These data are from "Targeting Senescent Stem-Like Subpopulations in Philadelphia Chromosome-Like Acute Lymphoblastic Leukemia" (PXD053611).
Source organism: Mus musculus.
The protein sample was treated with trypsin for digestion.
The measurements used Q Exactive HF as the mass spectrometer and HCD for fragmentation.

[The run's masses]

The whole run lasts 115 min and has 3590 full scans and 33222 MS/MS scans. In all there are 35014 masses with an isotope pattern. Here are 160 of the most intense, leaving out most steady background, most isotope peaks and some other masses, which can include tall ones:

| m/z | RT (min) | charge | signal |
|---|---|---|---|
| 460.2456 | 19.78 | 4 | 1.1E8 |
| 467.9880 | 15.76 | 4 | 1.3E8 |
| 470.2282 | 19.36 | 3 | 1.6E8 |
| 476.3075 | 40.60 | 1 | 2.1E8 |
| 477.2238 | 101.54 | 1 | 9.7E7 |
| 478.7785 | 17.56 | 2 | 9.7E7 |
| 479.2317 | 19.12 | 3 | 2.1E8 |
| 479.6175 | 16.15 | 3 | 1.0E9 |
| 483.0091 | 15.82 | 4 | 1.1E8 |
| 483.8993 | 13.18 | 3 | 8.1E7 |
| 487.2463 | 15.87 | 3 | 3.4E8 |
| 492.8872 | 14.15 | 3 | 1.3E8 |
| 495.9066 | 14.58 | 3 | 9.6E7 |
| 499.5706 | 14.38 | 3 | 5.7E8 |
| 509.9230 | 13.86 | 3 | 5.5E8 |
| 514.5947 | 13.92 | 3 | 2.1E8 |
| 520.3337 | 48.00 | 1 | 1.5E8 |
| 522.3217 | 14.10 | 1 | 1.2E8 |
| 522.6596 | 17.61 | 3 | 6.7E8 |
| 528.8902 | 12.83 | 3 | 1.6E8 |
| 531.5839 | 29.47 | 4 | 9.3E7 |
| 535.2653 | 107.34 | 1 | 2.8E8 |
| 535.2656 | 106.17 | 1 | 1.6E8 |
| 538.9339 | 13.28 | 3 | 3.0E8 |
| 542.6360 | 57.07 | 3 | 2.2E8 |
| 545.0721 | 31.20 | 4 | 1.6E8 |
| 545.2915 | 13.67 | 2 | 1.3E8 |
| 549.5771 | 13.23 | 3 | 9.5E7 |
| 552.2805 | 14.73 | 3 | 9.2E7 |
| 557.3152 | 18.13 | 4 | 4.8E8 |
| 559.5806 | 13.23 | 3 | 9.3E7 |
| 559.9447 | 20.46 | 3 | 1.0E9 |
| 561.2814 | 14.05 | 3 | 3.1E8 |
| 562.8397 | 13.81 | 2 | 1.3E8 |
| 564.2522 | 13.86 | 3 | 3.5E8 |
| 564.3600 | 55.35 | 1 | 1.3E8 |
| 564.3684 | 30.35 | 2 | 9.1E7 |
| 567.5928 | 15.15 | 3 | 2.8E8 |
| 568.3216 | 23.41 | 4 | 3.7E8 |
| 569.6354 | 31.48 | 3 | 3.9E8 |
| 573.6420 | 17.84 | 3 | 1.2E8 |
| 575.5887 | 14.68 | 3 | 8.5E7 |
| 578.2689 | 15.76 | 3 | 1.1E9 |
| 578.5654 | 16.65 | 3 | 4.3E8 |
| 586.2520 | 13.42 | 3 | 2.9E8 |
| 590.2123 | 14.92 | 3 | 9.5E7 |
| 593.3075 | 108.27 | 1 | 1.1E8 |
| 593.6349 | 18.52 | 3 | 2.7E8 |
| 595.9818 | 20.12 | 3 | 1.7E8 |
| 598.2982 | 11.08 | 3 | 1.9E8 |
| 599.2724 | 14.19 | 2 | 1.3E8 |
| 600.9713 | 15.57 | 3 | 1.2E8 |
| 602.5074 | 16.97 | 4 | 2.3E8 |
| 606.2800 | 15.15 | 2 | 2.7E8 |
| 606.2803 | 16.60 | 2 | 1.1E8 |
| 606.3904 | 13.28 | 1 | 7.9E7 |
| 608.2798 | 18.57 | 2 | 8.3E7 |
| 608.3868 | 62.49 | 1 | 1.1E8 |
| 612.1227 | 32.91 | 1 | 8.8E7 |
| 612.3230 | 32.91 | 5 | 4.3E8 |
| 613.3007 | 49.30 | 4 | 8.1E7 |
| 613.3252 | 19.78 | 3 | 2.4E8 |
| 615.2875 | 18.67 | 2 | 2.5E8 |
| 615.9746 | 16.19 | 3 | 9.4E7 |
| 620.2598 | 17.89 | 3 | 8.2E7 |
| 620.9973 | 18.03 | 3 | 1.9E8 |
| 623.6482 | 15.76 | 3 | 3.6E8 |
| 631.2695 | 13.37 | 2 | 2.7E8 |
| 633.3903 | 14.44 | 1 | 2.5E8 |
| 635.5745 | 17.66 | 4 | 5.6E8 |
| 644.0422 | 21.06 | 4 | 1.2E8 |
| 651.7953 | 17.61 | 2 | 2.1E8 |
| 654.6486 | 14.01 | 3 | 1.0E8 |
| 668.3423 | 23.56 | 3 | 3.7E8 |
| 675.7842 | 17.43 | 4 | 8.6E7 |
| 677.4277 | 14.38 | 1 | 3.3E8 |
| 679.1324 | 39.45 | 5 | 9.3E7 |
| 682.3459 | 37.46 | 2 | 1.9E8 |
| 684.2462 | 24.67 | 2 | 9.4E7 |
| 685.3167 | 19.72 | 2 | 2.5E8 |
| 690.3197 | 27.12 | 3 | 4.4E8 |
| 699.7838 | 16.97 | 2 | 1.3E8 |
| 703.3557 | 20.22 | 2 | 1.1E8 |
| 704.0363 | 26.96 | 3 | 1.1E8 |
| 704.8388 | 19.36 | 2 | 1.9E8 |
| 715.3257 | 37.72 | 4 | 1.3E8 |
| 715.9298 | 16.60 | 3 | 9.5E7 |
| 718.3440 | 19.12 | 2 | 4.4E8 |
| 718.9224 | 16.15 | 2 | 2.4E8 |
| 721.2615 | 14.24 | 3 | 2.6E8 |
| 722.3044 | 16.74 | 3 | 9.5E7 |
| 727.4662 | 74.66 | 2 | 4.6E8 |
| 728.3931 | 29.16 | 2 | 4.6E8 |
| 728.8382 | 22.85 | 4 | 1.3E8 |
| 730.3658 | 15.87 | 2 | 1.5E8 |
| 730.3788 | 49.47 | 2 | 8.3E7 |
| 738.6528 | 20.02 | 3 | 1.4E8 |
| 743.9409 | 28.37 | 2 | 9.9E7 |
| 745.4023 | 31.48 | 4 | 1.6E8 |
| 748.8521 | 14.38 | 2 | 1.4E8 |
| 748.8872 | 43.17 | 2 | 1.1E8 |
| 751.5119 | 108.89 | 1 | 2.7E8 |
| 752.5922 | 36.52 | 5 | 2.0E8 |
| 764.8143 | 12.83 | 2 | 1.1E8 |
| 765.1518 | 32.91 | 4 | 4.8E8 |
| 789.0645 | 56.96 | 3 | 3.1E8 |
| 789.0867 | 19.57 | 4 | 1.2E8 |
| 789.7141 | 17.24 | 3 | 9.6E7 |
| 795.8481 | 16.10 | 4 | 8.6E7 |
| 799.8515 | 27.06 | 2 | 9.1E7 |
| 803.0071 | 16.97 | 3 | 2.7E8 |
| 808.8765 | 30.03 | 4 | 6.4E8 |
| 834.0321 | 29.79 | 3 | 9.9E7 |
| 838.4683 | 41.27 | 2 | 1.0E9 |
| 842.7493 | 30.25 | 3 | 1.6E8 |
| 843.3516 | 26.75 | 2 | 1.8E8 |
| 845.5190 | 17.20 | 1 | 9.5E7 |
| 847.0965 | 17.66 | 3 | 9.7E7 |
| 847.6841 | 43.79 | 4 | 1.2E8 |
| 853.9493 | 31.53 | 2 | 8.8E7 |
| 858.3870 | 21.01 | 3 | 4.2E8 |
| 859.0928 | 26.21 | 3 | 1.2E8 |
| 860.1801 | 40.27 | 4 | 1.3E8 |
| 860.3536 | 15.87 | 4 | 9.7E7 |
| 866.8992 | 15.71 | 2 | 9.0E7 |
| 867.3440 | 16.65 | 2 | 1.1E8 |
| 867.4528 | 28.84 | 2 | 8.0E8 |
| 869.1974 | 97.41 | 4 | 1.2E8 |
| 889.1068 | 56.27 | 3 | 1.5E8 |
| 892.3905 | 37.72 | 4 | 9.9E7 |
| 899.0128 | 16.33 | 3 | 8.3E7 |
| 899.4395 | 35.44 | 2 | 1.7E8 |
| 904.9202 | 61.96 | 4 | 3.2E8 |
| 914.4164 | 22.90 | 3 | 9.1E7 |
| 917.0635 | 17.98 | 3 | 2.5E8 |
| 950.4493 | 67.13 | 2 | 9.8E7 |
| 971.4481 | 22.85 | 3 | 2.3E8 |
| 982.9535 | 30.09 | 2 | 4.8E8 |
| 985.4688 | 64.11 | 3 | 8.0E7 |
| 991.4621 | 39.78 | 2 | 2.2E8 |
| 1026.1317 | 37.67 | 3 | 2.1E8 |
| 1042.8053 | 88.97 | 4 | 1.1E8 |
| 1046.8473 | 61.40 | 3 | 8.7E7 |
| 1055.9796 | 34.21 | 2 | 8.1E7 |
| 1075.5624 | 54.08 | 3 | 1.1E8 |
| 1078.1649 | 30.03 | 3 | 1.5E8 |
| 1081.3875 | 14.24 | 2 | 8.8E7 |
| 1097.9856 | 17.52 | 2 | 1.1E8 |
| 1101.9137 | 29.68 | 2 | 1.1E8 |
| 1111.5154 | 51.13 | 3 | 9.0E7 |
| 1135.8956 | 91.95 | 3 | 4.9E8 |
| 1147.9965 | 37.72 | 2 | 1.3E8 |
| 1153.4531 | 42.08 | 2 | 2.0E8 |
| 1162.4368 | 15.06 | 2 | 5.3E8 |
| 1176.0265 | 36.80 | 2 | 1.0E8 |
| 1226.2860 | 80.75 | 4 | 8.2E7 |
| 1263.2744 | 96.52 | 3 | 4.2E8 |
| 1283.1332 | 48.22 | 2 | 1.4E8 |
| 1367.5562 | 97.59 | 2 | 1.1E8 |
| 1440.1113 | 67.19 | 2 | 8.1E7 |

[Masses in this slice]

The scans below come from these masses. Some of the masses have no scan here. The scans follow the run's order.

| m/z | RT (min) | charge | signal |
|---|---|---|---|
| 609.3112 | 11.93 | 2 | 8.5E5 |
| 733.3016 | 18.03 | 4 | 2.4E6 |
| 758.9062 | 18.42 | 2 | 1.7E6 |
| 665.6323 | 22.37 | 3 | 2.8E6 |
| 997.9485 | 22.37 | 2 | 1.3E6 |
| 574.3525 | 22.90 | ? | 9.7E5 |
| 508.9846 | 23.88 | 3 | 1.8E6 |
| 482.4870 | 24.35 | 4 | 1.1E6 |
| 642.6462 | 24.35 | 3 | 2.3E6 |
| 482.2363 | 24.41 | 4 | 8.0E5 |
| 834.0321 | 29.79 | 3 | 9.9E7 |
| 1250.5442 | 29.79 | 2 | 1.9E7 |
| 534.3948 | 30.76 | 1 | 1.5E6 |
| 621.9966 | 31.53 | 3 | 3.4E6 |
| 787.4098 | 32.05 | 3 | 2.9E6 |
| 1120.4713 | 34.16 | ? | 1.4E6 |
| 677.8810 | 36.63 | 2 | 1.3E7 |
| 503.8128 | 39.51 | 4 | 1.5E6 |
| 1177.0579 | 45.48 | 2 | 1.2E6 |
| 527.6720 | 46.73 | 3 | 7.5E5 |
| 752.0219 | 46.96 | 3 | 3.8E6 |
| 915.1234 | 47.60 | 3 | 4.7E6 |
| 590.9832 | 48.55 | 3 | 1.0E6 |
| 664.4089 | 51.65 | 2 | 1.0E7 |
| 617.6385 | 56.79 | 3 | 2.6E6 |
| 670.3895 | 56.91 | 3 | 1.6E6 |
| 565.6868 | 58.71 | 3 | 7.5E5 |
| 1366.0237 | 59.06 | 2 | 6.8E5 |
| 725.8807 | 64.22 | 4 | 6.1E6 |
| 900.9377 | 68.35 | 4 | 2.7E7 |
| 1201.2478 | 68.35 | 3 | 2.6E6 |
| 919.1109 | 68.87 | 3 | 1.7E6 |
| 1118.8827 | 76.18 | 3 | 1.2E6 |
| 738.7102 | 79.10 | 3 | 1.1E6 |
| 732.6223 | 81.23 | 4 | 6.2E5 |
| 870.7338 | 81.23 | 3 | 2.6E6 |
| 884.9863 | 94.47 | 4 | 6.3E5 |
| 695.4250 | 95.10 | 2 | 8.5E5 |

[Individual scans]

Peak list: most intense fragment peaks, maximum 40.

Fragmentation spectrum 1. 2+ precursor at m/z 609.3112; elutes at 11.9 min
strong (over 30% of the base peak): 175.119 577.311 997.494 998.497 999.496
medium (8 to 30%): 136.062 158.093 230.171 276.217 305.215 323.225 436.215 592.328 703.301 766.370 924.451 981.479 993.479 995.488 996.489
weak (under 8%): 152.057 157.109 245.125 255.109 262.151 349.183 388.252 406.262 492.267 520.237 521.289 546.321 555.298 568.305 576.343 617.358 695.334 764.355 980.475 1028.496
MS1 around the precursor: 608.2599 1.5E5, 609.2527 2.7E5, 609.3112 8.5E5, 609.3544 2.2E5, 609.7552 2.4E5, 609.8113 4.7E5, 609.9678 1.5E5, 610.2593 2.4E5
Top candidate: [+304.2071]-M[+15.9949]ASATSSSR, probability 0.99
Matched peaks:
| m/z | ion |
|---|---|
| 157.109 | y1-H2O |
| 158.093 | y1-NH3 |
| 175.119 | y1 |
| 245.125 | y2-NH3 |
| 262.151 | y2 |
| 305.215 | whole tag |
| 349.183 | y3 |
| 436.215 | y4 |
| 520.237 | y5-NH3 |
| 546.321 | b3-CH4SO |
| 577.311 | prec-CH4SO^2 |
| 617.358 | b4-CH4SO |
| 695.334 | y7 |
| 766.370 | y8 |

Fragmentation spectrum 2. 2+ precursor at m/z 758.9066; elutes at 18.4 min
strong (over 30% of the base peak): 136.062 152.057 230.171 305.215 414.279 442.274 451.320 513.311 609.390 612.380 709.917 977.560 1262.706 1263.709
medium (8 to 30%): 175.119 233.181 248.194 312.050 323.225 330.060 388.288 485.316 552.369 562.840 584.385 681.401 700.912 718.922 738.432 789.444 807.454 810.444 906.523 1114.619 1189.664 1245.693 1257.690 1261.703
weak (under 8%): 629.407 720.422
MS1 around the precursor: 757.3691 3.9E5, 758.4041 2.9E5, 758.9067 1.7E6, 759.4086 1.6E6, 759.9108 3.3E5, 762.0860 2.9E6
Top candidate: [+304.2071]-HAVS[+79.9663]EGTK[+304.2071], probability 0.99
Matched peaks:
| m/z | ion |
|---|---|
| 305.215 | whole tag |
| 414.279 | a1 |
| 442.274 | b1 |
| 451.320 | y1 |
| 485.316 | a2 |
| 513.311 | b2 |
| 552.369 | y2 |
| 584.385 | a3 |
| 609.390 | y3 |
| 612.380 | b3 |
| 681.401 | b4-H3PO4 |
| 709.917 | prec-H3PO4^2 |
| 720.422 | y4-H2O |
| 738.432 | y4 |
| 807.454 | y5-H3PO4 |
| 810.444 | b5-H3PO4 |
| 906.523 | y6-H3PO4 |
| 977.560 | y7-H3PO4 |

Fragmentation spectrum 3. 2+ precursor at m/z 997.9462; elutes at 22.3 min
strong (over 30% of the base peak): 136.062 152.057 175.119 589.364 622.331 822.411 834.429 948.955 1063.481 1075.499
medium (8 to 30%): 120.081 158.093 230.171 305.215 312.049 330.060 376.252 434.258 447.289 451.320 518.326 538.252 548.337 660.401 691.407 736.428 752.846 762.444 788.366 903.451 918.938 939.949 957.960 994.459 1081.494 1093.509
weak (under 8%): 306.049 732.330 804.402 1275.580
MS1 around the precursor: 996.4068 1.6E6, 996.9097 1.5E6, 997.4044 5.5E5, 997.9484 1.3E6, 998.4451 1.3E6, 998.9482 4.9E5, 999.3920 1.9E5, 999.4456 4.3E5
Top candidate: [+304.2071]-EREDS[+79.9663]GDAETQAFR, probability 0.99
Matched peaks:
| m/z | ion |
|---|---|
| 120.081 | F immonium |
| 158.093 | y1-NH3 |
| 175.119 | y1 |
| 305.215 | whole tag |
| 434.258 | b1 |
| 538.252 | b7-H3PO4^2 |
| 622.331 | y5 |
| 691.407 | a3 |
| 732.330 | y13-H3PO4^2 |
| 752.846 | b11-H3PO4^2 |
| 788.366 | b12-H3PO4^2 |
| 804.402 | y7-H2O |
| 822.411 | y7 |
| 834.429 | b4 |
| 903.451 | b5-H3PO4 |
| 948.955 | prec-H3PO4^2 |
| 994.459 | y9 |
| 1063.481 | y10-H3PO4 |
| 1075.499 | b7-H3PO4 |
| 1275.580 | b9-H3PO4 |

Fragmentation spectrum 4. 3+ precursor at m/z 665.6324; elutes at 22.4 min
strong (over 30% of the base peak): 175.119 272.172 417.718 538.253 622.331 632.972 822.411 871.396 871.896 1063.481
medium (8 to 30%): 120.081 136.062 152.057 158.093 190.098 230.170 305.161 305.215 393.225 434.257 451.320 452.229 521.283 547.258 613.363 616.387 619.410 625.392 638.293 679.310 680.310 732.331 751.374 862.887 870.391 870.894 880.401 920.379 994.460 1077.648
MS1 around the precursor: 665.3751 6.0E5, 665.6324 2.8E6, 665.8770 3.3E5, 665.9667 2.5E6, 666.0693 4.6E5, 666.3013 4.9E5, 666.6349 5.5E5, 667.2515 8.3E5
Same neutral mass as scan 3, at another charge and at about the same time. The peaks in common include scan 3's b1, y1, y5, y7 and y9.
Top candidate: [+304.2071]-EREDS[+79.9663]GDAETQAFR, probability 0.99
Matched peaks:
| m/z | ion |
|---|---|
| 120.081 | F immonium |
| 158.093 | y1-NH3 |
| 175.119 | y1 |
| 305.161 | y2-NH3 |
| 305.215 | whole tag |
| 393.225 | y3 |
| 417.718 | b4^2 |
| 434.257 | b1 |
| 452.229 | b5-H3PO4^2 |
| 521.283 | y4 |
| 538.253 | b7-H3PO4^2 |
| 622.331 | y5 |
| 632.972 | prec-H3PO4^3 |
| 638.293 | b9-H3PO4^2 |
| 732.331 | y13-H3PO4^2 |
| 751.374 | y6 |
| 822.411 | y7 |
| 994.460 | y9 |
| 1063.481 | y10-H3PO4 |

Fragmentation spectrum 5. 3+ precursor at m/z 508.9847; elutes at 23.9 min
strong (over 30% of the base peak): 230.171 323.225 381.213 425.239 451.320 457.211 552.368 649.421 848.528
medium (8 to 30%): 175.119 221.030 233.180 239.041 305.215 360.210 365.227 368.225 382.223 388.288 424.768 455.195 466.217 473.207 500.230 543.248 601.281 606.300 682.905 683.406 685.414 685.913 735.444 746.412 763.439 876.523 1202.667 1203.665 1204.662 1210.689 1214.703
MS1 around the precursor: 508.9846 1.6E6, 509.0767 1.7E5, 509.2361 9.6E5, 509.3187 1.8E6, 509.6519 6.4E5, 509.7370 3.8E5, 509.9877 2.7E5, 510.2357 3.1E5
Top candidate: [+304.2071]-RNSTIPTK[+304.2071], probability 0.99
Matched peaks:
| m/z | ion |
|---|---|
| 305.215 | whole tag |
| 382.223 | b4^2 |
| 451.320 | y1 |
| 552.368 | y2 |
| 649.421 | y3 |
| 735.444 | a4 |
| 746.412 | b4-NH3 |
| 763.439 | b4 |
| 848.528 | a5 |
| 876.523 | b5 |

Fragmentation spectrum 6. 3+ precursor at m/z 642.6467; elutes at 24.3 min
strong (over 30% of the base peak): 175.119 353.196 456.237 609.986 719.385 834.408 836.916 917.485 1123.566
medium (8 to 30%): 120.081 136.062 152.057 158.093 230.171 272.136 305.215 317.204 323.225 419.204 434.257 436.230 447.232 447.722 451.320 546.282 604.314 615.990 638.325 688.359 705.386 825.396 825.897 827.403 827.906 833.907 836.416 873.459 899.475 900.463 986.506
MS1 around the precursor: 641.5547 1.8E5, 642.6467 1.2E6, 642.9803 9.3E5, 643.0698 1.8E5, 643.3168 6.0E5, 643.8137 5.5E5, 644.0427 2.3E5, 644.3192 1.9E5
Top candidate: [+304.2071]-ERDHS[+79.9663]PTPSVFNR, probability 0.99
Matched peaks:
| m/z | ion |
|---|---|
| 120.081 | F immonium |
| 158.093 | y1-NH3 |
| 175.119 | y1 |
| 272.136 | y2-NH3 |
| 305.215 | whole tag |
| 353.196 | b3^2 |
| 419.204 | y3-NH3 |
| 434.257 | b1 |
| 436.230 | y3 |
| 456.237 | b5-H3PO4^2 |
| 609.986 | prec-H3PO4^3 |
| 688.359 | b3-NH3 |
| 705.386 | b3 |
| 719.385 | y6 |
| 899.475 | y8-H2O |
| 900.463 | y8-NH3 |
| 917.485 | y8 |
| 986.506 | y9-H3PO4 |
| 1123.566 | y10-H3PO4 |

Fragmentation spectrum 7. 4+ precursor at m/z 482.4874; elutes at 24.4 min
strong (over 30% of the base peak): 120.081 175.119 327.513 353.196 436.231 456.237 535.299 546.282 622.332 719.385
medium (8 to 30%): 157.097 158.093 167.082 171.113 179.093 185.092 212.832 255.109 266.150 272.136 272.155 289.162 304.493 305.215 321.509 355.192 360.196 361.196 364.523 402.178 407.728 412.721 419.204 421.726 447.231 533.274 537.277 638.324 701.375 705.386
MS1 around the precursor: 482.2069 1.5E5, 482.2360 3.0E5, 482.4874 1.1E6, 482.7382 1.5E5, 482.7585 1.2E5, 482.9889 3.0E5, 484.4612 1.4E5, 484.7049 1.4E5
Top candidate: [+304.2071]-ERDHS[+79.9663]PTPSVFNR at M+1, probability 0.95
Matched peaks:
| m/z | ion |
|---|---|
| 120.081 | F immonium |
| 157.097 | int. PS-CO |
| 158.093 | y1-NH3 |
| 167.082 | int. PS-H2O |
| 175.119 | y1 |
| 185.092 | int. PS |
| 272.136 | y2-NH3 |
| 289.162 | y2 |
| 305.215 | whole tag |
| 353.196 | b3^2 |
| 360.196 | y6^2 |
| 412.721 | b4-H2O^2 |
| 419.204 | y3-NH3 |
| 421.726 | b4^2 |
| 436.231 | y3 |
| 456.237 | b5-H3PO4^2 |
| 535.299 | y4 |
| 622.332 | y5 |
| 701.375 | y6-H2O |
| 705.386 | b3 |
| 719.385 | y6 |

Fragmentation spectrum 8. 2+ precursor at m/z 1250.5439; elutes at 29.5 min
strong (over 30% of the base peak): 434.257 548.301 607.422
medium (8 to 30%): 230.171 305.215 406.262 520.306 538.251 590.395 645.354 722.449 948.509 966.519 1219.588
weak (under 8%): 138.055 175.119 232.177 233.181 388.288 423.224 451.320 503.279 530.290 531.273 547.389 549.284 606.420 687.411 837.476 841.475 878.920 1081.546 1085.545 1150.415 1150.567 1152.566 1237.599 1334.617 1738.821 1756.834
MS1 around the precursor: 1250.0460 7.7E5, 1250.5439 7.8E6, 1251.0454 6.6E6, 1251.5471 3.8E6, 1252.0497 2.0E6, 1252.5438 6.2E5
Top candidate: [+304.2071]-ENPPVEDS[+79.9663]S[+79.9663]DEDDK[+304.2071]R, probability 0.99
Matched peaks:
| m/z | ion |
|---|---|
| 175.119 | y1 |
| 305.215 | whole tag |
| 406.262 | a1 |
| 423.224 | int. PPVE |
| 434.257 | b1 |
| 520.306 | a2 |
| 530.290 | b2-H2O |
| 531.273 | b2-NH3 |
| 538.251 | int. PPVED |
| 548.301 | b2 |
| 590.395 | y2-NH3 |
| 607.422 | y2 |
| 645.354 | b3 |
| 722.449 | y3 |
| 837.476 | y4 |
| 841.475 | b5 |
| 948.509 | y5-H2O |
| 966.519 | y5 |
| 1081.546 | y6 |
| 1085.545 | b7 |
| 1150.567 | y7-H3PO4 |

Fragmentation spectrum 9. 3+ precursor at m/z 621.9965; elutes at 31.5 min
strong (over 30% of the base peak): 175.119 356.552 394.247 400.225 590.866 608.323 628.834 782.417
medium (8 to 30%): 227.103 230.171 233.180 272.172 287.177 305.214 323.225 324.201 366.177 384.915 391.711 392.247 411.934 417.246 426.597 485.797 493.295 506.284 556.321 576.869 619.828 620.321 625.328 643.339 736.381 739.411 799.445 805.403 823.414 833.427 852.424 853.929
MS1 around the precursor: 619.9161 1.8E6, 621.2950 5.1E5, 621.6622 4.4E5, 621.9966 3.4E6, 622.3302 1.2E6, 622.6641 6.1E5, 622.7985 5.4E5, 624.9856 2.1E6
Top candidate: [+304.2071]-STDQSLEPERLER, probability 0.99
Matched peaks:
| m/z | ion |
|---|---|
| 175.119 | y1 |
| 227.103 | int. EP |
| 287.177 | y4^2 |
| 305.214 | whole tag |
| 391.711 | y6-NH3^2 |
| 392.247 | b1 |
| 400.225 | y6^2 |
| 417.246 | y3 |
| 493.295 | b2 |
| 556.321 | y4-NH3 |
| 608.323 | b3 |
| 619.828 | y10-H2O^2 |
| 620.321 | y10-NH3^2 |
| 625.328 | int. PERLE |
| 628.834 | y10^2 |
| 736.381 | b4 |
| 782.417 | y6-NH3 |
| 799.445 | y6 |
| 805.403 | b5-H2O |
| 823.414 | b5 |

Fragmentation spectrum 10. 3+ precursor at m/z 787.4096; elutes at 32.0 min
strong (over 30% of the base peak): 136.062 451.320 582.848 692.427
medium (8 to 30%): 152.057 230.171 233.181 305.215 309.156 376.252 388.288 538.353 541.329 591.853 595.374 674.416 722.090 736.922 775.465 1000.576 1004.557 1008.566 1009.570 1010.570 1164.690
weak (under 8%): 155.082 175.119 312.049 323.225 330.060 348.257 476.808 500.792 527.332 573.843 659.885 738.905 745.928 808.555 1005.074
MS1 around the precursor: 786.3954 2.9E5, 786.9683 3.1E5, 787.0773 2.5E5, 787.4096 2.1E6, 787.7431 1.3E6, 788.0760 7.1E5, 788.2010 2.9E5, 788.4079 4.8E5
Top candidate: [+304.2071]-AK[+304.2071]GSET[+79.9663]PGAT[+79.9663]PGSK[+304.2071], probability 0.99
Matched peaks:
| m/z | ion |
|---|---|
| 155.082 | int. PG |
| 305.215 | whole tag |
| 348.257 | a1 |
| 376.252 | b1 |
| 451.320 | y1 |
| 476.808 | b4^2 |
| 500.792 | y8-H3PO4^2 |
| 538.353 | y2 |
| 541.329 | b5^2 |
| 582.848 | b6-H3PO4^2 |
| 595.374 | y3 |
| 659.885 | b8-H3PO4^2 |
| 674.416 | y4-H2O |
| 692.427 | y4 |
| 775.465 | y5-H3PO4 |
| 808.555 | b2 |
| 1000.576 | y8-H3PO4 |
| 1164.690 | b6-H3PO4 |

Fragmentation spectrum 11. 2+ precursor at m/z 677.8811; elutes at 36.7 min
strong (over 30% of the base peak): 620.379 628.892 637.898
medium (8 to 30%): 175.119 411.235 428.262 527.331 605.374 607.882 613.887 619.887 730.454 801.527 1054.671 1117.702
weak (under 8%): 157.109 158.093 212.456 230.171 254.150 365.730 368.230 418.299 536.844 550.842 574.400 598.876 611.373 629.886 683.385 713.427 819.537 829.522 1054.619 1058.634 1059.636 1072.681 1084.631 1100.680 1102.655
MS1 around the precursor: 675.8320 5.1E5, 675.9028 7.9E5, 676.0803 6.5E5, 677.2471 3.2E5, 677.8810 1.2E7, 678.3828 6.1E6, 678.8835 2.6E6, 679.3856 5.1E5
Top candidate: [+304.2071]-LRSS[+79.9663]VPGVR, probability 0.80 / [+304.2071]-LRS[+79.9663]SVPGVR, probability 0.15
Matched peaks for the leading candidate:
| m/z | ion |
|---|---|
| 157.109 | y1-H2O |
| 158.093 | y1-NH3 |
| 175.119 | y1 |
| 254.150 | int. VPG |
| 365.730 | b4-H3PO4^2 |
| 411.235 | y4-NH3 |
| 418.299 | b1 |
| 428.262 | y4 |
| 527.331 | y5 |
| 574.400 | b2 |
| 628.892 | prec-H3PO4^2 |
| 683.385 | y7-H3PO4 |
| 730.454 | b4-H3PO4 |
| 829.522 | b5-H3PO4 |

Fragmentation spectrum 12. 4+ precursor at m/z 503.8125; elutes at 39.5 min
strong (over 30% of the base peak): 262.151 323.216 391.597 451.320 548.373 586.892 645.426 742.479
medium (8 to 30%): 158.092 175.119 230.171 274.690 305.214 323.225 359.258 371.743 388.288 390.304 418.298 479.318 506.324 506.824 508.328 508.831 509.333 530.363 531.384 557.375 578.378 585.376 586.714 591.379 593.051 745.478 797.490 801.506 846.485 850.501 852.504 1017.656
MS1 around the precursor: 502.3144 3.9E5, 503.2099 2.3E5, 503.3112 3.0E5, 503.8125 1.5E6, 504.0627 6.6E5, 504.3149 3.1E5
Top candidate: [+304.2071]-LRPK[+304.2071]S[+79.9663]PPPK[+304.2071], probability 0.99
Matched peaks:
| m/z | ion |
|---|---|
| 274.690 | y2^2 |
| 305.214 | whole tag |
| 323.216 | y3^2 |
| 371.743 | y4^2 |
| 390.304 | a1 |
| 418.298 | b1 |
| 451.320 | y1 |
| 479.318 | prec-H3PO4^4 |
| 530.363 | y2-H2O |
| 548.373 | y2 |
| 557.375 | b2-NH3 |
| 586.892 | b5-H3PO4^2 |
| 645.426 | y3 |
| 742.479 | y4 |

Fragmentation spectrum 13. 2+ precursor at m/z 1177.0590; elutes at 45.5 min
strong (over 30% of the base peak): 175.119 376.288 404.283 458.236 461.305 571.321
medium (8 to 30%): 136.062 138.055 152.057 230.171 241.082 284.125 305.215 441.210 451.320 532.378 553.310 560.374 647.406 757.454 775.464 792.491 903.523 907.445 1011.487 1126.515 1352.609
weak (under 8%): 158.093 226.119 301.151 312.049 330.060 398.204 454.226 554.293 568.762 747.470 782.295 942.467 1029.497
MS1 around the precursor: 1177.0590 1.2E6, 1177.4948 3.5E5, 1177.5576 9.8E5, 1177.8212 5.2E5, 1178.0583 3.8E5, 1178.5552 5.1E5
Top candidate: [+304.2071]-VGVSQQPEDS[+79.9663]QQDLPGER, probability 0.99
Matched peaks:
| m/z | ion |
|---|---|
| 158.093 | y1-NH3 |
| 175.119 | y1 |
| 226.119 | int. QP |
| 284.125 | int. PGE |
| 305.215 | whole tag |
| 376.288 | a1 |
| 404.283 | b1 |
| 441.210 | y4-NH3 |
| 458.236 | y4 |
| 461.305 | b2 |
| 532.378 | a3 |
| 553.310 | y5-H2O |
| 554.293 | y5-NH3 |
| 560.374 | b3 |
| 571.321 | y5 |
| 647.406 | b4 |
| 747.470 | a5 |
| 757.454 | b5-H2O |
| 775.464 | b5 |
| 903.523 | b6 |
| 942.467 | y8 |
| 1011.487 | y9-H3PO4 |
| 1126.515 | y10-H3PO4 |
| 1352.609 | y12-H3PO4 |

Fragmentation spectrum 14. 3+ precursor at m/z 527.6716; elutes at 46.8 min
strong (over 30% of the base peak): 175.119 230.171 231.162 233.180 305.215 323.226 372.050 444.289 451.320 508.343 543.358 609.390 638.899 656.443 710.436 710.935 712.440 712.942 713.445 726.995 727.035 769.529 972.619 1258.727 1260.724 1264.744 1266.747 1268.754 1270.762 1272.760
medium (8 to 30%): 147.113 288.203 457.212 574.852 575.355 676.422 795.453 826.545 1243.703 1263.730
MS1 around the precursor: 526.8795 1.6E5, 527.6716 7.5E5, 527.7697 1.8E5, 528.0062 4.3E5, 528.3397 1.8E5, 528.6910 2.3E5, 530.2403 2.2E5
Top candidate: [+304.2071]-RVLLGETGK[+304.2071], probability 0.99
Matched peaks:
| m/z | ion |
|---|---|
| 231.162 | b1^2 |
| 305.215 | whole tag |
| 451.320 | y1 |
| 508.343 | y2 |
| 543.358 | b2-NH3 |
| 609.390 | y3 |
| 656.443 | b3-NH3 |
| 769.529 | b4-NH3 |
| 795.453 | y5 |
| 826.545 | b5-NH3 |
| 972.619 | b6 |

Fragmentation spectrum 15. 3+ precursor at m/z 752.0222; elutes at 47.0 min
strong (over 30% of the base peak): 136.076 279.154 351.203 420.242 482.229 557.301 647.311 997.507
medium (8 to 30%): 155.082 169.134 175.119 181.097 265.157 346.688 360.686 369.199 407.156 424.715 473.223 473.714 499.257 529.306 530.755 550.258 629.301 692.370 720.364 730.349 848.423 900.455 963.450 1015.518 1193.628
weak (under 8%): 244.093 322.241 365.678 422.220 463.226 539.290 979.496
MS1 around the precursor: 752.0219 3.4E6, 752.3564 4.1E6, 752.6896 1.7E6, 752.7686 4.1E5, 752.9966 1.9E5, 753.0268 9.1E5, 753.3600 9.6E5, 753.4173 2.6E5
Top candidate: [+304.2071]-DHYQDPVPGIT[+79.9663]PSSSNR, probability 0.99
Matched peaks:
| m/z | ion |
|---|---|
| 136.076 | Y immonium |
| 155.082 | int. PG |
| 175.119 | y1 |
| 244.093 | int. QD |
| 279.154 | b2^2 |
| 351.203 | int. PVPG |
| 360.686 | b3^2 |
| 365.678 | y7-H3PO4^2 |
| 407.156 | int. YQD |
| 420.242 | b1 |
| 422.220 | y8-H3PO4^2 |
| 424.715 | b4^2 |
| 463.226 | y4 |
| 473.223 | b5-H2O^2 |
| 473.714 | b5-NH3^2 |
| 482.229 | b5^2 |
| 499.257 | y10-H3PO4^2 |
| 529.306 | a2 |
| 530.755 | b6^2 |
| 539.290 | b2-H2O |
| 550.258 | y5 |
| 557.301 | b2 |
| 629.301 | y6-H2O |
| 647.311 | y6 |
| 692.370 | a3 |
| 720.364 | b3 |
| 730.349 | y7-H3PO4 |
| 848.423 | b4 |
| 900.455 | y9-H3PO4 |
| 963.450 | b5 |
| 997.507 | y10-H3PO4 |
| 1193.628 | y12-H3PO4 |

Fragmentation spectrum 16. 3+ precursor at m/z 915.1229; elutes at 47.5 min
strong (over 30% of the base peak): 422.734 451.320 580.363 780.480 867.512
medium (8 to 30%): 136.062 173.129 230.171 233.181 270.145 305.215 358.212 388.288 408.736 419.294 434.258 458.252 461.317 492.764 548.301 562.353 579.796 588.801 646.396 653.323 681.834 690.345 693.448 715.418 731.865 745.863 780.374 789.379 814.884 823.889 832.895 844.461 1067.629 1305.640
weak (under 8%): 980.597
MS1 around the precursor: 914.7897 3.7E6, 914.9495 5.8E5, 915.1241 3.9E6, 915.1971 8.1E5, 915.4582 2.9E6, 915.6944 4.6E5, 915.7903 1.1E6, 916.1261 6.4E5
Top candidate: [+304.2071]-RANS[+79.9663]EASSSEGQSSLSSLEK[+304.2071] at M+1, probability 0.99
Matched peaks:
| m/z | ion |
|---|---|
| 305.215 | whole tag |
| 358.212 | b4-H3PO4^2 |
| 422.734 | b5-H3PO4^2 |
| 434.258 | y5^2 |
| 451.320 | y1 |
| 458.252 | b6-H3PO4^2 |
| 461.317 | b1 |
| 562.353 | y2-H2O |
| 580.363 | y2 |
| 588.801 | b9-H3PO4^2 |
| 646.396 | b3 |
| 653.323 | b10-H3PO4^2 |
| 681.834 | b11-H3PO4^2 |
| 693.448 | y3 |
| 715.418 | b4-H3PO4 |
| 745.863 | b12-H3PO4^2 |
| 780.480 | y4 |
| 789.379 | b13-H3PO4^2 |
| 832.895 | b14-H3PO4^2 |
| 844.461 | b5-H3PO4 |
| 867.512 | y5 |
| 980.597 | y6 |
| 1067.629 | y7 |
| 1305.640 | b10-H3PO4 |

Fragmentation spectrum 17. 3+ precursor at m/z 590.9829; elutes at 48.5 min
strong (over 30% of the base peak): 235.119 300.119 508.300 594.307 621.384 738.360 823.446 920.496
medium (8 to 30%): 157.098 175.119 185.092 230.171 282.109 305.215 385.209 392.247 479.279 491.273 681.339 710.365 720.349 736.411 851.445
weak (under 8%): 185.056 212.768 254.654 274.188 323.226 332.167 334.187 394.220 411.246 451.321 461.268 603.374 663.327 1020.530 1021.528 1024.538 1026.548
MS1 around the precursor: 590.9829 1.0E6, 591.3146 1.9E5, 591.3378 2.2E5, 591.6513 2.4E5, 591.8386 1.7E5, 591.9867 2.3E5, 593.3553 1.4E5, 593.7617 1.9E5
Top candidate: [+304.2071]-SSDSGLPSDIPHVR, probability 0.99
Matched peaks:
| m/z | ion |
|---|---|
| 157.098 | int. PS-CO |
| 175.119 | y1 |
| 185.092 | int. PS |
| 235.119 | int. PH |
| 254.654 | y4^2 |
| 274.188 | y2 |
| 282.109 | int. PSD-H2O |
| 300.119 | int. PSD |
| 305.215 | whole tag |
| 334.187 | int. PHV |
| 392.247 | b1 |
| 394.220 | y3-NH3 |
| 411.246 | y3 |
| 461.268 | b2-H2O |
| 479.279 | b2 |
| 491.273 | y4-NH3 |
| 508.300 | y4 |
| 594.307 | b3 |
| 621.384 | y5 |
| 663.327 | b4-H2O |
| 681.339 | b4 |
| 710.365 | a5 |
| 720.349 | b5-H2O |
| 736.411 | y6 |
| 738.360 | b5 |
| 823.446 | y7 |
| 851.445 | b6 |
| 920.496 | y8 |

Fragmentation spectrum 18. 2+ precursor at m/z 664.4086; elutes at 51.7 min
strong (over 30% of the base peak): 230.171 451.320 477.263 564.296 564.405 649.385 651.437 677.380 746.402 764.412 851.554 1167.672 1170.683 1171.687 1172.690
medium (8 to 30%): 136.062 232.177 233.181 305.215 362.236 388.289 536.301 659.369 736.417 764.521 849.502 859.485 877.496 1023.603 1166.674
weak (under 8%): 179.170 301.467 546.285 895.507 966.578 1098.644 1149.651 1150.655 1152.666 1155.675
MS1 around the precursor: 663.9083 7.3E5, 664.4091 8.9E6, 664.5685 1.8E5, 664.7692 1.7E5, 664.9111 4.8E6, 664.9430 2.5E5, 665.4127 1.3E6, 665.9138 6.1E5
Top candidate: [+304.2071]-GDSLSLK[+304.2071], probability 0.90 / [+304.2071]-GDSISIK[+304.2071], probability 0.10
Matched peaks for the leading candidate:
| m/z | ion |
|---|---|
| 305.215 | whole tag |
| 362.236 | b1 |
| 451.320 | y1 |
| 477.263 | b2 |
| 536.301 | a3 |
| 546.285 | b3-H2O |
| 564.296 | b3 |
| 564.405 | y2 |
| 649.385 | a4 |
| 651.437 | y3 |
| 659.369 | b4-H2O |
| 677.380 | b4 |
| 736.417 | a5 |
| 746.402 | b5-H2O |
| 764.412 | b5 |
| 764.521 | y4 |
| 849.502 | a6 |
| 851.554 | y5 |
| 859.485 | b6-H2O |
| 877.496 | b6 |
| 966.578 | y6 |

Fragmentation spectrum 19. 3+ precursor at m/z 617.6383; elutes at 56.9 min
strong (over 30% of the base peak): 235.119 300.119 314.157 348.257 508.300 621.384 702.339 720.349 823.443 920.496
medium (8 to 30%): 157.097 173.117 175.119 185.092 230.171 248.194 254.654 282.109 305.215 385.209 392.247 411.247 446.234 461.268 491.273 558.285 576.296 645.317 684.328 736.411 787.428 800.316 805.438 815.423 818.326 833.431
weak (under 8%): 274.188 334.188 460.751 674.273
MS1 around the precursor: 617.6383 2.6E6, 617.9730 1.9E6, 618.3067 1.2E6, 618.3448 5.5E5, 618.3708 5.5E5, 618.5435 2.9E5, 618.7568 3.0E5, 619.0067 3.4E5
Against scan 17, this peptide measures about 79.97 Da heavier. The peaks in common include scan 17's y2, y3, y4, y4^2, y5, y6, y7 and y8. Moved by the same mass: scan 17's b3 to 674.273, b5 to 818.326.
Top candidate: [+304.2071]-SS[+79.9663]DSGLPSDIPHVR, probability 0.95
Matched peaks:
| m/z | ion |
|---|---|
| 157.097 | int. PS-CO |
| 175.119 | y1 |
| 185.092 | int. PS |
| 235.119 | int. PH |
| 254.654 | y4^2 |
| 274.188 | y2 |
| 282.109 | int. PSD-H2O |
| 300.119 | int. PSD |
| 305.215 | whole tag |
| 334.188 | int. PHV |
| 392.247 | b1 |
| 411.247 | y3 |
| 460.751 | y8^2 |
| 461.268 | b2-H3PO4 |
| 491.273 | y4-NH3 |
| 508.300 | y4 |
| 576.296 | b3-H3PO4 |
| 621.384 | y5 |
| 674.273 | b3 |
| 720.349 | b5-H3PO4 |
| 736.411 | y6 |
| 800.316 | b5-H2O |
| 805.438 | y7-H2O |
| 818.326 | b5 |
| 823.443 | y7 |
| 833.431 | b6-H3PO4 |
| 920.496 | y8 |

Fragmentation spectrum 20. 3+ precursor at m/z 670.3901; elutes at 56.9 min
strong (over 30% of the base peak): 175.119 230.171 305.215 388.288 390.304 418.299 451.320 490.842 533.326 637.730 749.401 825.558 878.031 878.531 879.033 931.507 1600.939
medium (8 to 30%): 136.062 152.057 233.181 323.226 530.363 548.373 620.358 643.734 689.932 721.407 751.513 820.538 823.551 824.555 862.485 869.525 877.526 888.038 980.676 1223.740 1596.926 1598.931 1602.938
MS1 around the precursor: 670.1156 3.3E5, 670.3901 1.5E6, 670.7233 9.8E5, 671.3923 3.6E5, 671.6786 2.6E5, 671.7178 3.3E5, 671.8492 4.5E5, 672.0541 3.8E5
Top candidate: [+304.2071]-IDSEIS[+79.9663]PK[+304.2071]K[+304.2071], probability 0.99
Matched peaks:
| m/z | ion |
|---|---|
| 305.215 | whole tag |
| 390.304 | a1 |
| 418.299 | b1 |
| 451.320 | y1 |
| 490.842 | y3^2 |
| 530.363 | int. PK[+304.2071] |
| 533.326 | b2 |
| 620.358 | b3 |
| 637.730 | prec-H3PO4^3 |
| 689.932 | y7-H3PO4^2 |
| 721.407 | a4 |
| 749.401 | b4 |
| 862.485 | b5 |
| 931.507 | b6-H3PO4 |
| 980.676 | y3 |

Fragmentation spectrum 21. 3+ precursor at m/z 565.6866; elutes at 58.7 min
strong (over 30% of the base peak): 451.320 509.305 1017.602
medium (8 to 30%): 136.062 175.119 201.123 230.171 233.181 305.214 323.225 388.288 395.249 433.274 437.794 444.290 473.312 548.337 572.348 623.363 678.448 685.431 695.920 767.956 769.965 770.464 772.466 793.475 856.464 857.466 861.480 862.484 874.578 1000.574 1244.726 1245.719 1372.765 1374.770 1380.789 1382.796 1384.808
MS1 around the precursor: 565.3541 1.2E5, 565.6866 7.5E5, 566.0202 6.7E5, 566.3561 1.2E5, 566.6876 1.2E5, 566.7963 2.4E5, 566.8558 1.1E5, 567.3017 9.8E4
Top candidate: [+304.2071]-RQLSLDINK[+304.2071], probability 0.99
Matched peaks:
| m/z | ion |
|---|---|
| 201.123 | int. LS |
| 305.214 | whole tag |
| 395.249 | b4^2 |
| 451.320 | y1 |
| 509.305 | b6^2 |
| 548.337 | y2-NH3 |
| 572.348 | b2-NH3 |
| 678.448 | y3 |
| 685.431 | b3-NH3 |
| 772.466 | b4-NH3 |
| 793.475 | y4 |
| 1000.574 | b6-NH3 |
| 1017.602 | b6 |
| 1244.726 | b8 |

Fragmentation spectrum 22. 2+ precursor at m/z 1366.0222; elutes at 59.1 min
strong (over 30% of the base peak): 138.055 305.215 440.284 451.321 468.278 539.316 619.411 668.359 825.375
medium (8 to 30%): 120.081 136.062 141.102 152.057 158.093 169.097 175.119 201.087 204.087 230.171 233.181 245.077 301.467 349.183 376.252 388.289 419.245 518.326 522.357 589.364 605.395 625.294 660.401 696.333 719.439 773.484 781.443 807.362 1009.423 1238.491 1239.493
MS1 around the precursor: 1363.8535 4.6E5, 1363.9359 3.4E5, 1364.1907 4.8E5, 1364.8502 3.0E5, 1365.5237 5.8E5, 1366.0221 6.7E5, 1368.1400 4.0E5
Top candidate: [+304.2071]-YAEIS[+79.9663]SDEDNDS[+79.9663]DEAFESSR at M+1, probability 0.50 / [+304.2071]-YAEISS[+79.9663]DEDNDS[+79.9663]DEAFESSR at M+1, probability 0.45
Matched peaks for the leading candidate:
| m/z | ion |
|---|---|
| 120.081 | F immonium |
| 158.093 | y1-NH3 |
| 175.119 | y1 |
| 201.087 | int. AE |
| 245.077 | int. DE |
| 305.215 | whole tag |
| 349.183 | y3 |
| 440.284 | a1 |
| 468.278 | b1 |
| 539.316 | b2 |
| 625.294 | y5 |
| 668.359 | b3 |
| 696.333 | y6 |
| 781.443 | b4 |
| 807.362 | y7-H2O |
| 825.375 | y7 |
| 1009.423 | y9-H3PO4 |
| 1238.491 | y11-H3PO4 |
| 1239.493 | y11-H3PO4 M+1 |

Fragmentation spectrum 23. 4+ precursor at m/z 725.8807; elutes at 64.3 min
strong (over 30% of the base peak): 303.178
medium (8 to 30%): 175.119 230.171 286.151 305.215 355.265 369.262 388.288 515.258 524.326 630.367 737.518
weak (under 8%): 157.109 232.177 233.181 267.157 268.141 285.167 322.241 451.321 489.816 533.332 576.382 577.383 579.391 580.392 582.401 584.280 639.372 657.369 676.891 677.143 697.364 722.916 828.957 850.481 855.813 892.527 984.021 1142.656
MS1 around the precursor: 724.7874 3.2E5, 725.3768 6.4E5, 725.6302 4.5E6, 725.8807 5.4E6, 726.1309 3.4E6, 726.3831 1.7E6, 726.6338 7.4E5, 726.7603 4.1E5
Top candidate: [+304.2071]-K[+304.2071]PSSS[+79.9663]PDLWK[+304.2071]VS[+79.9663]PDQR at M+1, probability 0.45 / [+304.2071]-K[+304.2071]PS[+79.9663]SSPDLWK[+304.2071]VS[+79.9663]PDQR at M+1, probability 0.15 / [+304.2071]-K[+304.2071]PSS[+79.9663]SPDLWK[+304.2071]VS[+79.9663]PDQR at M+1, probability 0.15
Matched peaks for the leading candidate:
| m/z | ion |
|---|---|
| 157.109 | y1-H2O |
| 175.119 | y1 |
| 285.167 | y2-H2O |
| 286.151 | y2-NH3 |
| 303.178 | y2 |
| 305.215 | whole tag |
| 369.262 | b1^2 |
| 515.258 | y4 |
| 584.280 | y5-H3PO4 |
| 737.518 | b1 |

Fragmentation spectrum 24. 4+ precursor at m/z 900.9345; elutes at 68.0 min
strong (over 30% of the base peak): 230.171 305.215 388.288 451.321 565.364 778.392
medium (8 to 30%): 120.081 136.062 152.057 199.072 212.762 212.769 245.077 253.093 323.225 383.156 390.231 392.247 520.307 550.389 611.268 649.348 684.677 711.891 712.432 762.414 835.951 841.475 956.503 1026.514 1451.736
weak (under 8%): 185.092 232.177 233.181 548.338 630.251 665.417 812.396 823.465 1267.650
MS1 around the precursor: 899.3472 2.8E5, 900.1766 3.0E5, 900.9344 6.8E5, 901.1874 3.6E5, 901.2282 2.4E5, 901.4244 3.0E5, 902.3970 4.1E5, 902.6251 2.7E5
Top candidate: [+304.2071]-SQEEPK[+304.2071]DTFEHDPSES[+79.9663]IDEFNK[+304.2071], probability 0.65 / [+304.2071]-SQEEPK[+304.2071]DTFEHDPS[+79.9663]ESIDEFNK[+304.2071], probability 0.30
Matched peaks for the leading candidate:
| m/z | ion |
|---|---|
| 120.081 | F immonium |
| 185.092 | int. PS |
| 245.077 | int. DE |
| 253.093 | int. HD |
| 305.215 | whole tag |
| 392.247 | b1 |
| 451.321 | y1 |
| 520.307 | b2 |
| 548.338 | y2-NH3 |
| 565.364 | y2 |
| 649.348 | b3 |
| 684.677 | b12^3 |
| 711.891 | b7^2 |
| 712.432 | y3 |
| 762.414 | b8^2 |
| 778.392 | b4 |
| 823.465 | y4-H2O |
| 835.951 | b9^2 |
| 841.475 | y4 |
| 956.503 | y5 |
| 1026.514 | b12^2 |
| 1267.650 | y8-H3PO4 |
| 1451.736 | y10-H3PO4 |

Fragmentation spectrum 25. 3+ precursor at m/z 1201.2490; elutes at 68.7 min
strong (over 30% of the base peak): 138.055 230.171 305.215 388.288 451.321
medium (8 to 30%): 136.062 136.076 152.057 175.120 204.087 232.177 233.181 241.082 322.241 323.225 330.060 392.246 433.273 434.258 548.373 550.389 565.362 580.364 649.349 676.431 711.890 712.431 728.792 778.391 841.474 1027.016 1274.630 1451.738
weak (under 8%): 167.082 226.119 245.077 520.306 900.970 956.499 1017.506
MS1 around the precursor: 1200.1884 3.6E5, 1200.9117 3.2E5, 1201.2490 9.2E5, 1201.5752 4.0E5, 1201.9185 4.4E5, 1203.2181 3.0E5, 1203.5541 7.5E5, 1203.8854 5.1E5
Top candidate: [+304.2071]-SQEEPK[+304.2071]DT[+79.9663]FEHDPSESIDEFNK[+304.2071] at M+1, probability 0.45 / [+304.2071]-SQEEPK[+304.2071]DTFEHDPS[+79.9663]ESIDEFNK[+304.2071] at M+1, probability 0.30 / [+304.2071]-SQEEPK[+304.2071]DTFEHDPSES[+79.9663]IDEFNK[+304.2071] at M+1, probability 0.25
Matched peaks for the leading candidate:
| m/z | ion |
|---|---|
| 305.215 | whole tag |
| 392.246 | b1 |
| 451.321 | y1 |
| 520.306 | b2 |
| 565.362 | y2 |
| 649.349 | b3 |
| 711.890 | b7^2 |
| 712.431 | y3 |
| 778.391 | b4 |
| 841.474 | y4 |
| 956.499 | y5 |
| 1017.506 | b12-H3PO4^2 |
| 1451.738 | y10-H2O |

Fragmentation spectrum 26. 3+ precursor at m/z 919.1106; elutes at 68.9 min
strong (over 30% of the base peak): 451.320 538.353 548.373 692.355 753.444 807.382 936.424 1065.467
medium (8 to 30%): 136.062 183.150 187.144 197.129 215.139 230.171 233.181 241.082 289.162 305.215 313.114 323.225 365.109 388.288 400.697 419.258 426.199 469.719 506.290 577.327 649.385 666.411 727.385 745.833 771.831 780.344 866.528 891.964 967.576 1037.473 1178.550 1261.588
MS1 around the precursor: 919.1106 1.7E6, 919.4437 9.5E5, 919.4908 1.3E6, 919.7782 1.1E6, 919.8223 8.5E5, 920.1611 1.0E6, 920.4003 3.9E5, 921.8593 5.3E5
Top candidate: [+304.2071]-NSADDEELT[+79.9663]NDSLTLSQSK[+304.2071], probability 0.65 / [+304.2071]-NSADDEELTNDS[+79.9663]LTLSQSK[+304.2071], probability 0.35
Matched peaks for the leading candidate:
| m/z | ion |
|---|---|
| 187.144 | int. LT-CO |
| 197.129 | int. LT-H2O |
| 215.139 | int. LT |
| 305.215 | whole tag |
| 419.258 | b1 |
| 451.320 | y1 |
| 506.290 | b2 |
| 538.353 | y2 |
| 577.327 | b3 |
| 649.385 | y3-NH3 |
| 666.411 | y3 |
| 692.355 | b4 |
| 753.444 | y4 |
| 807.382 | b5 |
| 866.528 | y5 |
| 936.424 | b6 |
| 967.576 | y6 |
| 1037.473 | a7 |
| 1065.467 | b7 |
| 1178.550 | b8 |
| 1261.588 | b9-H3PO4 |

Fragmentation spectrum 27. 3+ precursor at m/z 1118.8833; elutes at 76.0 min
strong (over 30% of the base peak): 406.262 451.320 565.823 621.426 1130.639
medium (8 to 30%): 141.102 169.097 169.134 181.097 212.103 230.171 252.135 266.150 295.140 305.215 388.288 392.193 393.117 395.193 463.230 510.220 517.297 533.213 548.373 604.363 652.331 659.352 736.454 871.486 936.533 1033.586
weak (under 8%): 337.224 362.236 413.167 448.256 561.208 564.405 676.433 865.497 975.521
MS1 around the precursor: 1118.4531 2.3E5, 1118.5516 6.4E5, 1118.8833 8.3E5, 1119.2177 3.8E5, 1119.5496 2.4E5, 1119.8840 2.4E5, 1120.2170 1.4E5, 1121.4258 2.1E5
Top candidate: [+304.2071]-TPTPST[+79.9663]PGDTQPNT[+79.9663]PAPVPPAEDGIK[+304.2071] at M+1, probability 0.40 / [+304.2071]-TPTPS[+79.9663]TPGDTQPNT[+79.9663]PAPVPPAEDGIK[+304.2071] at M+1, probability 0.20 / [+304.2071]-TPTPST[+79.9663]PGDT[+79.9663]QPNTPAPVPPAEDGIK[+304.2071] at M+1, probability 0.15 / [+304.2071]-TPTPS[+79.9663]TPGDT[+79.9663]QPNTPAPVPPAEDGIK[+304.2071] at M+1, probability 0.05
Matched peaks for the leading candidate:
| m/z | ion |
|---|---|
| 141.102 | int. PA-CO |
| 169.097 | int. PA |
| 212.103 | int. PN |
| 266.150 | int. PAP |
| 305.215 | whole tag |
| 393.117 | int. PNT[+79.9663] |
| 395.193 | int. PPAE |
| 406.262 | b1 |
| 413.167 | int. PAED |
| 451.320 | y1 |
| 510.220 | int. PPAED |
| 517.297 | y7^2 |
| 561.208 | int. PNT[+79.9663]PA |
| 564.405 | y2 |
| 565.823 | y8^2 |
| 604.363 | b3 |
| 621.426 | y3 |
| 736.454 | y4 |
| 865.497 | y5 |
| 871.486 | b6-H3PO4 |
| 936.533 | y6 |
| 1033.586 | y7 |
| 1130.639 | y8 |

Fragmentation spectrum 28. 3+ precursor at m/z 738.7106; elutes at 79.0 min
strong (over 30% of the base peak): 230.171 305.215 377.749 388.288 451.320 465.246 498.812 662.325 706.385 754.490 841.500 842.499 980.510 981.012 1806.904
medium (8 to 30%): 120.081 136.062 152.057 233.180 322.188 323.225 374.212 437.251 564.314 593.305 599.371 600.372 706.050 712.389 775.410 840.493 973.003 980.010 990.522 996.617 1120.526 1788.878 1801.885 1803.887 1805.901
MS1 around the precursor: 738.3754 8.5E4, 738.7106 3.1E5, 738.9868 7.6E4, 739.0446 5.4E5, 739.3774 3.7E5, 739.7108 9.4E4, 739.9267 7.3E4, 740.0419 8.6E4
Top candidate: [+304.2071]-C[+57.0215]QS[+79.9663]LTEDLEFRK[+304.2071], probability 0.95
Matched peaks:
| m/z | ion |
|---|---|
| 120.081 | F immonium |
| 305.215 | whole tag |
| 377.749 | y3^2 |
| 437.251 | a1 |
| 451.320 | y1 |
| 465.246 | b1 |
| 498.812 | y5^2 |
| 593.305 | b2 |
| 662.325 | b3-H3PO4 |
| 706.050 | prec-H3PO4^3 |
| 754.490 | y3 |
| 775.410 | b4-H3PO4 |
| 996.617 | y5 |
| 1120.526 | b7-H3PO4 |

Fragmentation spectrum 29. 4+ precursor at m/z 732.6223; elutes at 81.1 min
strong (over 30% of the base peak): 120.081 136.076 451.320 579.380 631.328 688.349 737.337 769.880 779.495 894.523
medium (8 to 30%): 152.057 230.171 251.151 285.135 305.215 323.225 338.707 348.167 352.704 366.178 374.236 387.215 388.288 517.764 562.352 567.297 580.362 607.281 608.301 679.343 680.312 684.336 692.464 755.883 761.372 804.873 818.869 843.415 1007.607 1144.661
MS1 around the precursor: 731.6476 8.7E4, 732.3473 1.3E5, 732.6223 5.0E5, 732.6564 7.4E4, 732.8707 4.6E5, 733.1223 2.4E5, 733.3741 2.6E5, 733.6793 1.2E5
Top candidate: [+304.2071]-RNES[+79.9663]SSSVQNYFHLDSLQK[+304.2071], probability 0.85 / [+304.2071]-RNESS[+79.9663]SSVQNYFHLDSLQK[+304.2071], probability 0.05 / [+304.2071]-RNESSS[+79.9663]SVQNYFHLDSLQK[+304.2071], probability 0.05 / [+304.2071]-RNESSSS[+79.9663]VQNYFHLDSLQK[+304.2071], probability 0.05
Matched peaks for the leading candidate:
| m/z | ion |
|---|---|
| 120.081 | F immonium |
| 136.076 | Y immonium |
| 251.151 | int. HL |
| 285.135 | int. FH |
| 305.215 | whole tag |
| 352.704 | b3^2 |
| 366.178 | int. HLD |
| 387.215 | b4-H3PO4^2 |
| 451.320 | y1 |
| 517.764 | b7-H3PO4^2 |
| 562.352 | y2-NH3 |
| 567.297 | b8-H3PO4^2 |
| 579.380 | y2 |
| 607.281 | b8-H2O^2 |
| 631.328 | b9-H3PO4^2 |
| 680.312 | b9^2 |
| 688.349 | b10-H3PO4^2 |
| 692.464 | y3 |
| 737.337 | b10^2 |
| 769.880 | b11-H3PO4^2 |
| 779.495 | y4 |
| 818.869 | b11^2 |
| 843.415 | b12-H3PO4^2 |
| 894.523 | y5 |
| 1007.607 | y6 |
| 1144.661 | y7 |

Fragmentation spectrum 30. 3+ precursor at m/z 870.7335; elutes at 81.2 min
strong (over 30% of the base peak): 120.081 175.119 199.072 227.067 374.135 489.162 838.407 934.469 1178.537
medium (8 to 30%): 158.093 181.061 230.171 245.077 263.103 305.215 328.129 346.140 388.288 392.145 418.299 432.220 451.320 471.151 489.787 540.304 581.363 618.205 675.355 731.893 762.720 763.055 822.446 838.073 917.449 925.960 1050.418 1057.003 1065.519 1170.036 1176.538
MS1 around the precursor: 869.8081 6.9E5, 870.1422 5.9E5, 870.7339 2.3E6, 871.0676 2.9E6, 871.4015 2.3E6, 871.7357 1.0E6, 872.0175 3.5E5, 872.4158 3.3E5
Top candidate: [+42.0106]-S[+79.9663]DFDEFERQLNENK[+304.2071]QER, probability 0.99
Matched peaks:
| m/z | ion |
|---|---|
| 120.081 | F immonium |
| 158.093 | y1-NH3 |
| 175.119 | y1 |
| 227.067 | b2-H3PO4 |
| 245.077 | int. DE |
| 263.103 | int. DF |
| 305.215 | whole tag |
| 374.135 | b3-H3PO4 |
| 392.145 | int. FDE |
| 432.220 | y3 |
| 489.162 | b4-H3PO4 |
| 489.787 | y5^2 |
| 618.205 | b5-H3PO4 |
| 731.893 | y9^2 |
| 762.720 | y15^3 |
| 763.055 | y15^3 M+1 |
| 838.073 | prec-H3PO4^3 |
| 838.407 | prec-H3PO4^3 M+1 |
| 1050.418 | b8-H3PO4 |

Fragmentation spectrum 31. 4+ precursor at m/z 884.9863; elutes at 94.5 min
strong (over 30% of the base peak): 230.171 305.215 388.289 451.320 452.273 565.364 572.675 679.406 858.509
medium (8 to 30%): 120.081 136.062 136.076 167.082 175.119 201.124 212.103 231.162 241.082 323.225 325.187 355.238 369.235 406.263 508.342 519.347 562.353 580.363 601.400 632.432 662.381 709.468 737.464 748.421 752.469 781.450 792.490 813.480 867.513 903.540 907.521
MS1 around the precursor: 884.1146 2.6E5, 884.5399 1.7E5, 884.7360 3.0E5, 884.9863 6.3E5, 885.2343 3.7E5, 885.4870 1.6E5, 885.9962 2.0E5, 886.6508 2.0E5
Top candidate: [+304.2071]-RYLPS[+79.9663]PAK[+304.2071]PDPNLYNTLDLNGGK[+304.2071] at M+1, probability 0.99
Matched peaks:
| m/z | ion |
|---|---|
| 136.076 | Y immonium |
| 212.103 | int. PN |
| 231.162 | b1^2 |
| 305.215 | whole tag |
| 325.187 | int. PNL |
| 369.235 | b3^2 |
| 451.320 | y1 |
| 452.273 | b5-H3PO4^2 |
| 508.342 | y2 |
| 565.364 | y3 |
| 601.400 | int. PAK[+304.2071] |
| 662.381 | y4-NH3 |
| 679.406 | y4 |
| 709.468 | a3 |
| 737.464 | b3 |
| 752.469 | b8-H3PO4^2 |
| 792.490 | y5 |
| 813.480 | int. PAK[+304.2071]PD |
| 858.509 | b10-H3PO4^2 |
| 903.540 | b5-H3PO4 |
| 907.521 | y6 |

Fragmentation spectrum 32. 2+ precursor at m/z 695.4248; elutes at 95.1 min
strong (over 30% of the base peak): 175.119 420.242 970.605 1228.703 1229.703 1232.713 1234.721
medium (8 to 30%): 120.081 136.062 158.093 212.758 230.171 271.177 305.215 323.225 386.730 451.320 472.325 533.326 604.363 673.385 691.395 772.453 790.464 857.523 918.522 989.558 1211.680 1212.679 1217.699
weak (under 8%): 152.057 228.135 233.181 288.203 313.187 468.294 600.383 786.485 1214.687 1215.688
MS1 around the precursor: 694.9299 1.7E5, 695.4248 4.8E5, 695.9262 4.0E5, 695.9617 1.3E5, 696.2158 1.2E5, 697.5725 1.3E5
Top candidate: [+304.2071]-DLASVQALLR, probability 0.99
Matched peaks:
| m/z | ion |
|---|---|
| 158.093 | y1-NH3 |
| 175.119 | y1 |
| 228.135 | int. VQ |
| 271.177 | y2-NH3 |
| 288.203 | y2 |
| 305.215 | whole tag |
| 313.187 | int. QAL |
| 420.242 | b1 |
| 472.325 | y4 |
| 533.326 | b2 |
| 600.383 | y5 |
| 604.363 | b3 |
| 673.385 | b4-H2O |
| 691.395 | b4 |
| 772.453 | b5-H2O |
| 786.485 | y7 |
| 790.464 | b5 |
| 857.523 | y8 |
| 918.522 | b6 |
| 970.605 | y9 |
| 989.558 | b7 |

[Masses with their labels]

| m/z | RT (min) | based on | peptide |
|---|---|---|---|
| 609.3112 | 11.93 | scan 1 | [+304.2071]-M[+15.9949]ASATSSSR |
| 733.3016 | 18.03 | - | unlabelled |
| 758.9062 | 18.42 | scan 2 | [+304.2071]-HAVS[+79.9663]EGTK[+304.2071] |
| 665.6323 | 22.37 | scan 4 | [+304.2071]-EREDS[+79.9663]GDAETQAFR |
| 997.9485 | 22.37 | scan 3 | [+304.2071]-EREDS[+79.9663]GDAETQAFR |
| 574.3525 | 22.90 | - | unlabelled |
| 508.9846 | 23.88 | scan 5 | [+304.2071]-RNSTIPTK[+304.2071] |
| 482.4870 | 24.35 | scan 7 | [+304.2071]-ERDHS[+79.9663]PTPSVFNR at M+1 |
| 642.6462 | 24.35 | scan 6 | [+304.2071]-ERDHS[+79.9663]PTPSVFNR |
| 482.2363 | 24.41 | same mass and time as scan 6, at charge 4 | [+304.2071]-ERDHS[+79.9663]PTPSVFNR |
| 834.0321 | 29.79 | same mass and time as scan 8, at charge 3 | [+304.2071]-ENPPVEDS[+79.9663]S[+79.9663]DEDDK[+304.2071]R |
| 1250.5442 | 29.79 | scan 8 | [+304.2071]-ENPPVEDS[+79.9663]S[+79.9663]DEDDK[+304.2071]R |
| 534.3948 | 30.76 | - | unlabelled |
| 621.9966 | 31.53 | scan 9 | [+304.2071]-STDQSLEPERLER |
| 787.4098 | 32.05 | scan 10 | [+304.2071]-AK[+304.2071]GSET[+79.9663]PGAT[+79.9663]PGSK[+304.2071] |
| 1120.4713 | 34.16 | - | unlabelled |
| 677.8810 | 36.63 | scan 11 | [+304.2071]-LRSS[+79.9663]VPGVR (site uncertain) |
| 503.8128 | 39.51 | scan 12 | [+304.2071]-LRPK[+304.2071]S[+79.9663]PPPK[+304.2071] |
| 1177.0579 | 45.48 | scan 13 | [+304.2071]-VGVSQQPEDS[+79.9663]QQDLPGER |
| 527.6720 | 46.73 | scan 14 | [+304.2071]-RVLLGETGK[+304.2071] |
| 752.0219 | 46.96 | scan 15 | [+304.2071]-DHYQDPVPGIT[+79.9663]PSSSNR |
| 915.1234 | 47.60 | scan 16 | [+304.2071]-RANS[+79.9663]EASSSEGQSSLSSLEK[+304.2071] at M+1 |
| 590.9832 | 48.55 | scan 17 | [+304.2071]-SSDSGLPSDIPHVR |
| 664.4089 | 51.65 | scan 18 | [+304.2071]-GDSLSLK[+304.2071] |
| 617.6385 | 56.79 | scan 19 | [+304.2071]-SS[+79.9663]DSGLPSDIPHVR |
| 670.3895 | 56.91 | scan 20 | [+304.2071]-IDSEIS[+79.9663]PK[+304.2071]K[+304.2071] |
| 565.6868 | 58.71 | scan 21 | [+304.2071]-RQLSLDINK[+304.2071] |
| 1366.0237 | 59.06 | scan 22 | [+304.2071]-YAEIS[+79.9663]SDEDNDS[+79.9663]DEAFESSR at M+1 (site uncertain) |
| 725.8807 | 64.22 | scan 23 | [+304.2071]-K[+304.2071]PSSS[+79.9663]PDLWK[+304.2071]VS[+79.9663]PDQR at M+1 (only a guess) |
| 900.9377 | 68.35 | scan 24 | [+304.2071]-SQEEPK[+304.2071]DTFEHDPSES[+79.9663]IDEFNK[+304.2071] (site uncertain) |
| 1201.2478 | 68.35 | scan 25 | [+304.2071]-SQEEPK[+304.2071]DT[+79.9663]FEHDPSESIDEFNK[+304.2071] at M+1 (site uncertain) |
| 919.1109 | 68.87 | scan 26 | [+304.2071]-NSADDEELT[+79.9663]NDSLTLSQSK[+304.2071] (site uncertain) |
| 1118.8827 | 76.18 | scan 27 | [+304.2071]-TPTPST[+79.9663]PGDTQPNT[+79.9663]PAPVPPAEDGIK[+304.2071] at M+1 (site uncertain) |
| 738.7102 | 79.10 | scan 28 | [+304.2071]-C[+57.0215]QS[+79.9663]LTEDLEFRK[+304.2071] |
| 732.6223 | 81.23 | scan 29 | [+304.2071]-RNES[+79.9663]SSSVQNYFHLDSLQK[+304.2071] (site uncertain) |
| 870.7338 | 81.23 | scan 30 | [+42.0106]-S[+79.9663]DFDEFERQLNENK[+304.2071]QER |
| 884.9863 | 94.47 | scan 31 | [+304.2071]-RYLPS[+79.9663]PAK[+304.2071]PDPNLYNTLDLNGGK[+304.2071] at M+1 |
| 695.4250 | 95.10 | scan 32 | [+304.2071]-DLASVQALLR |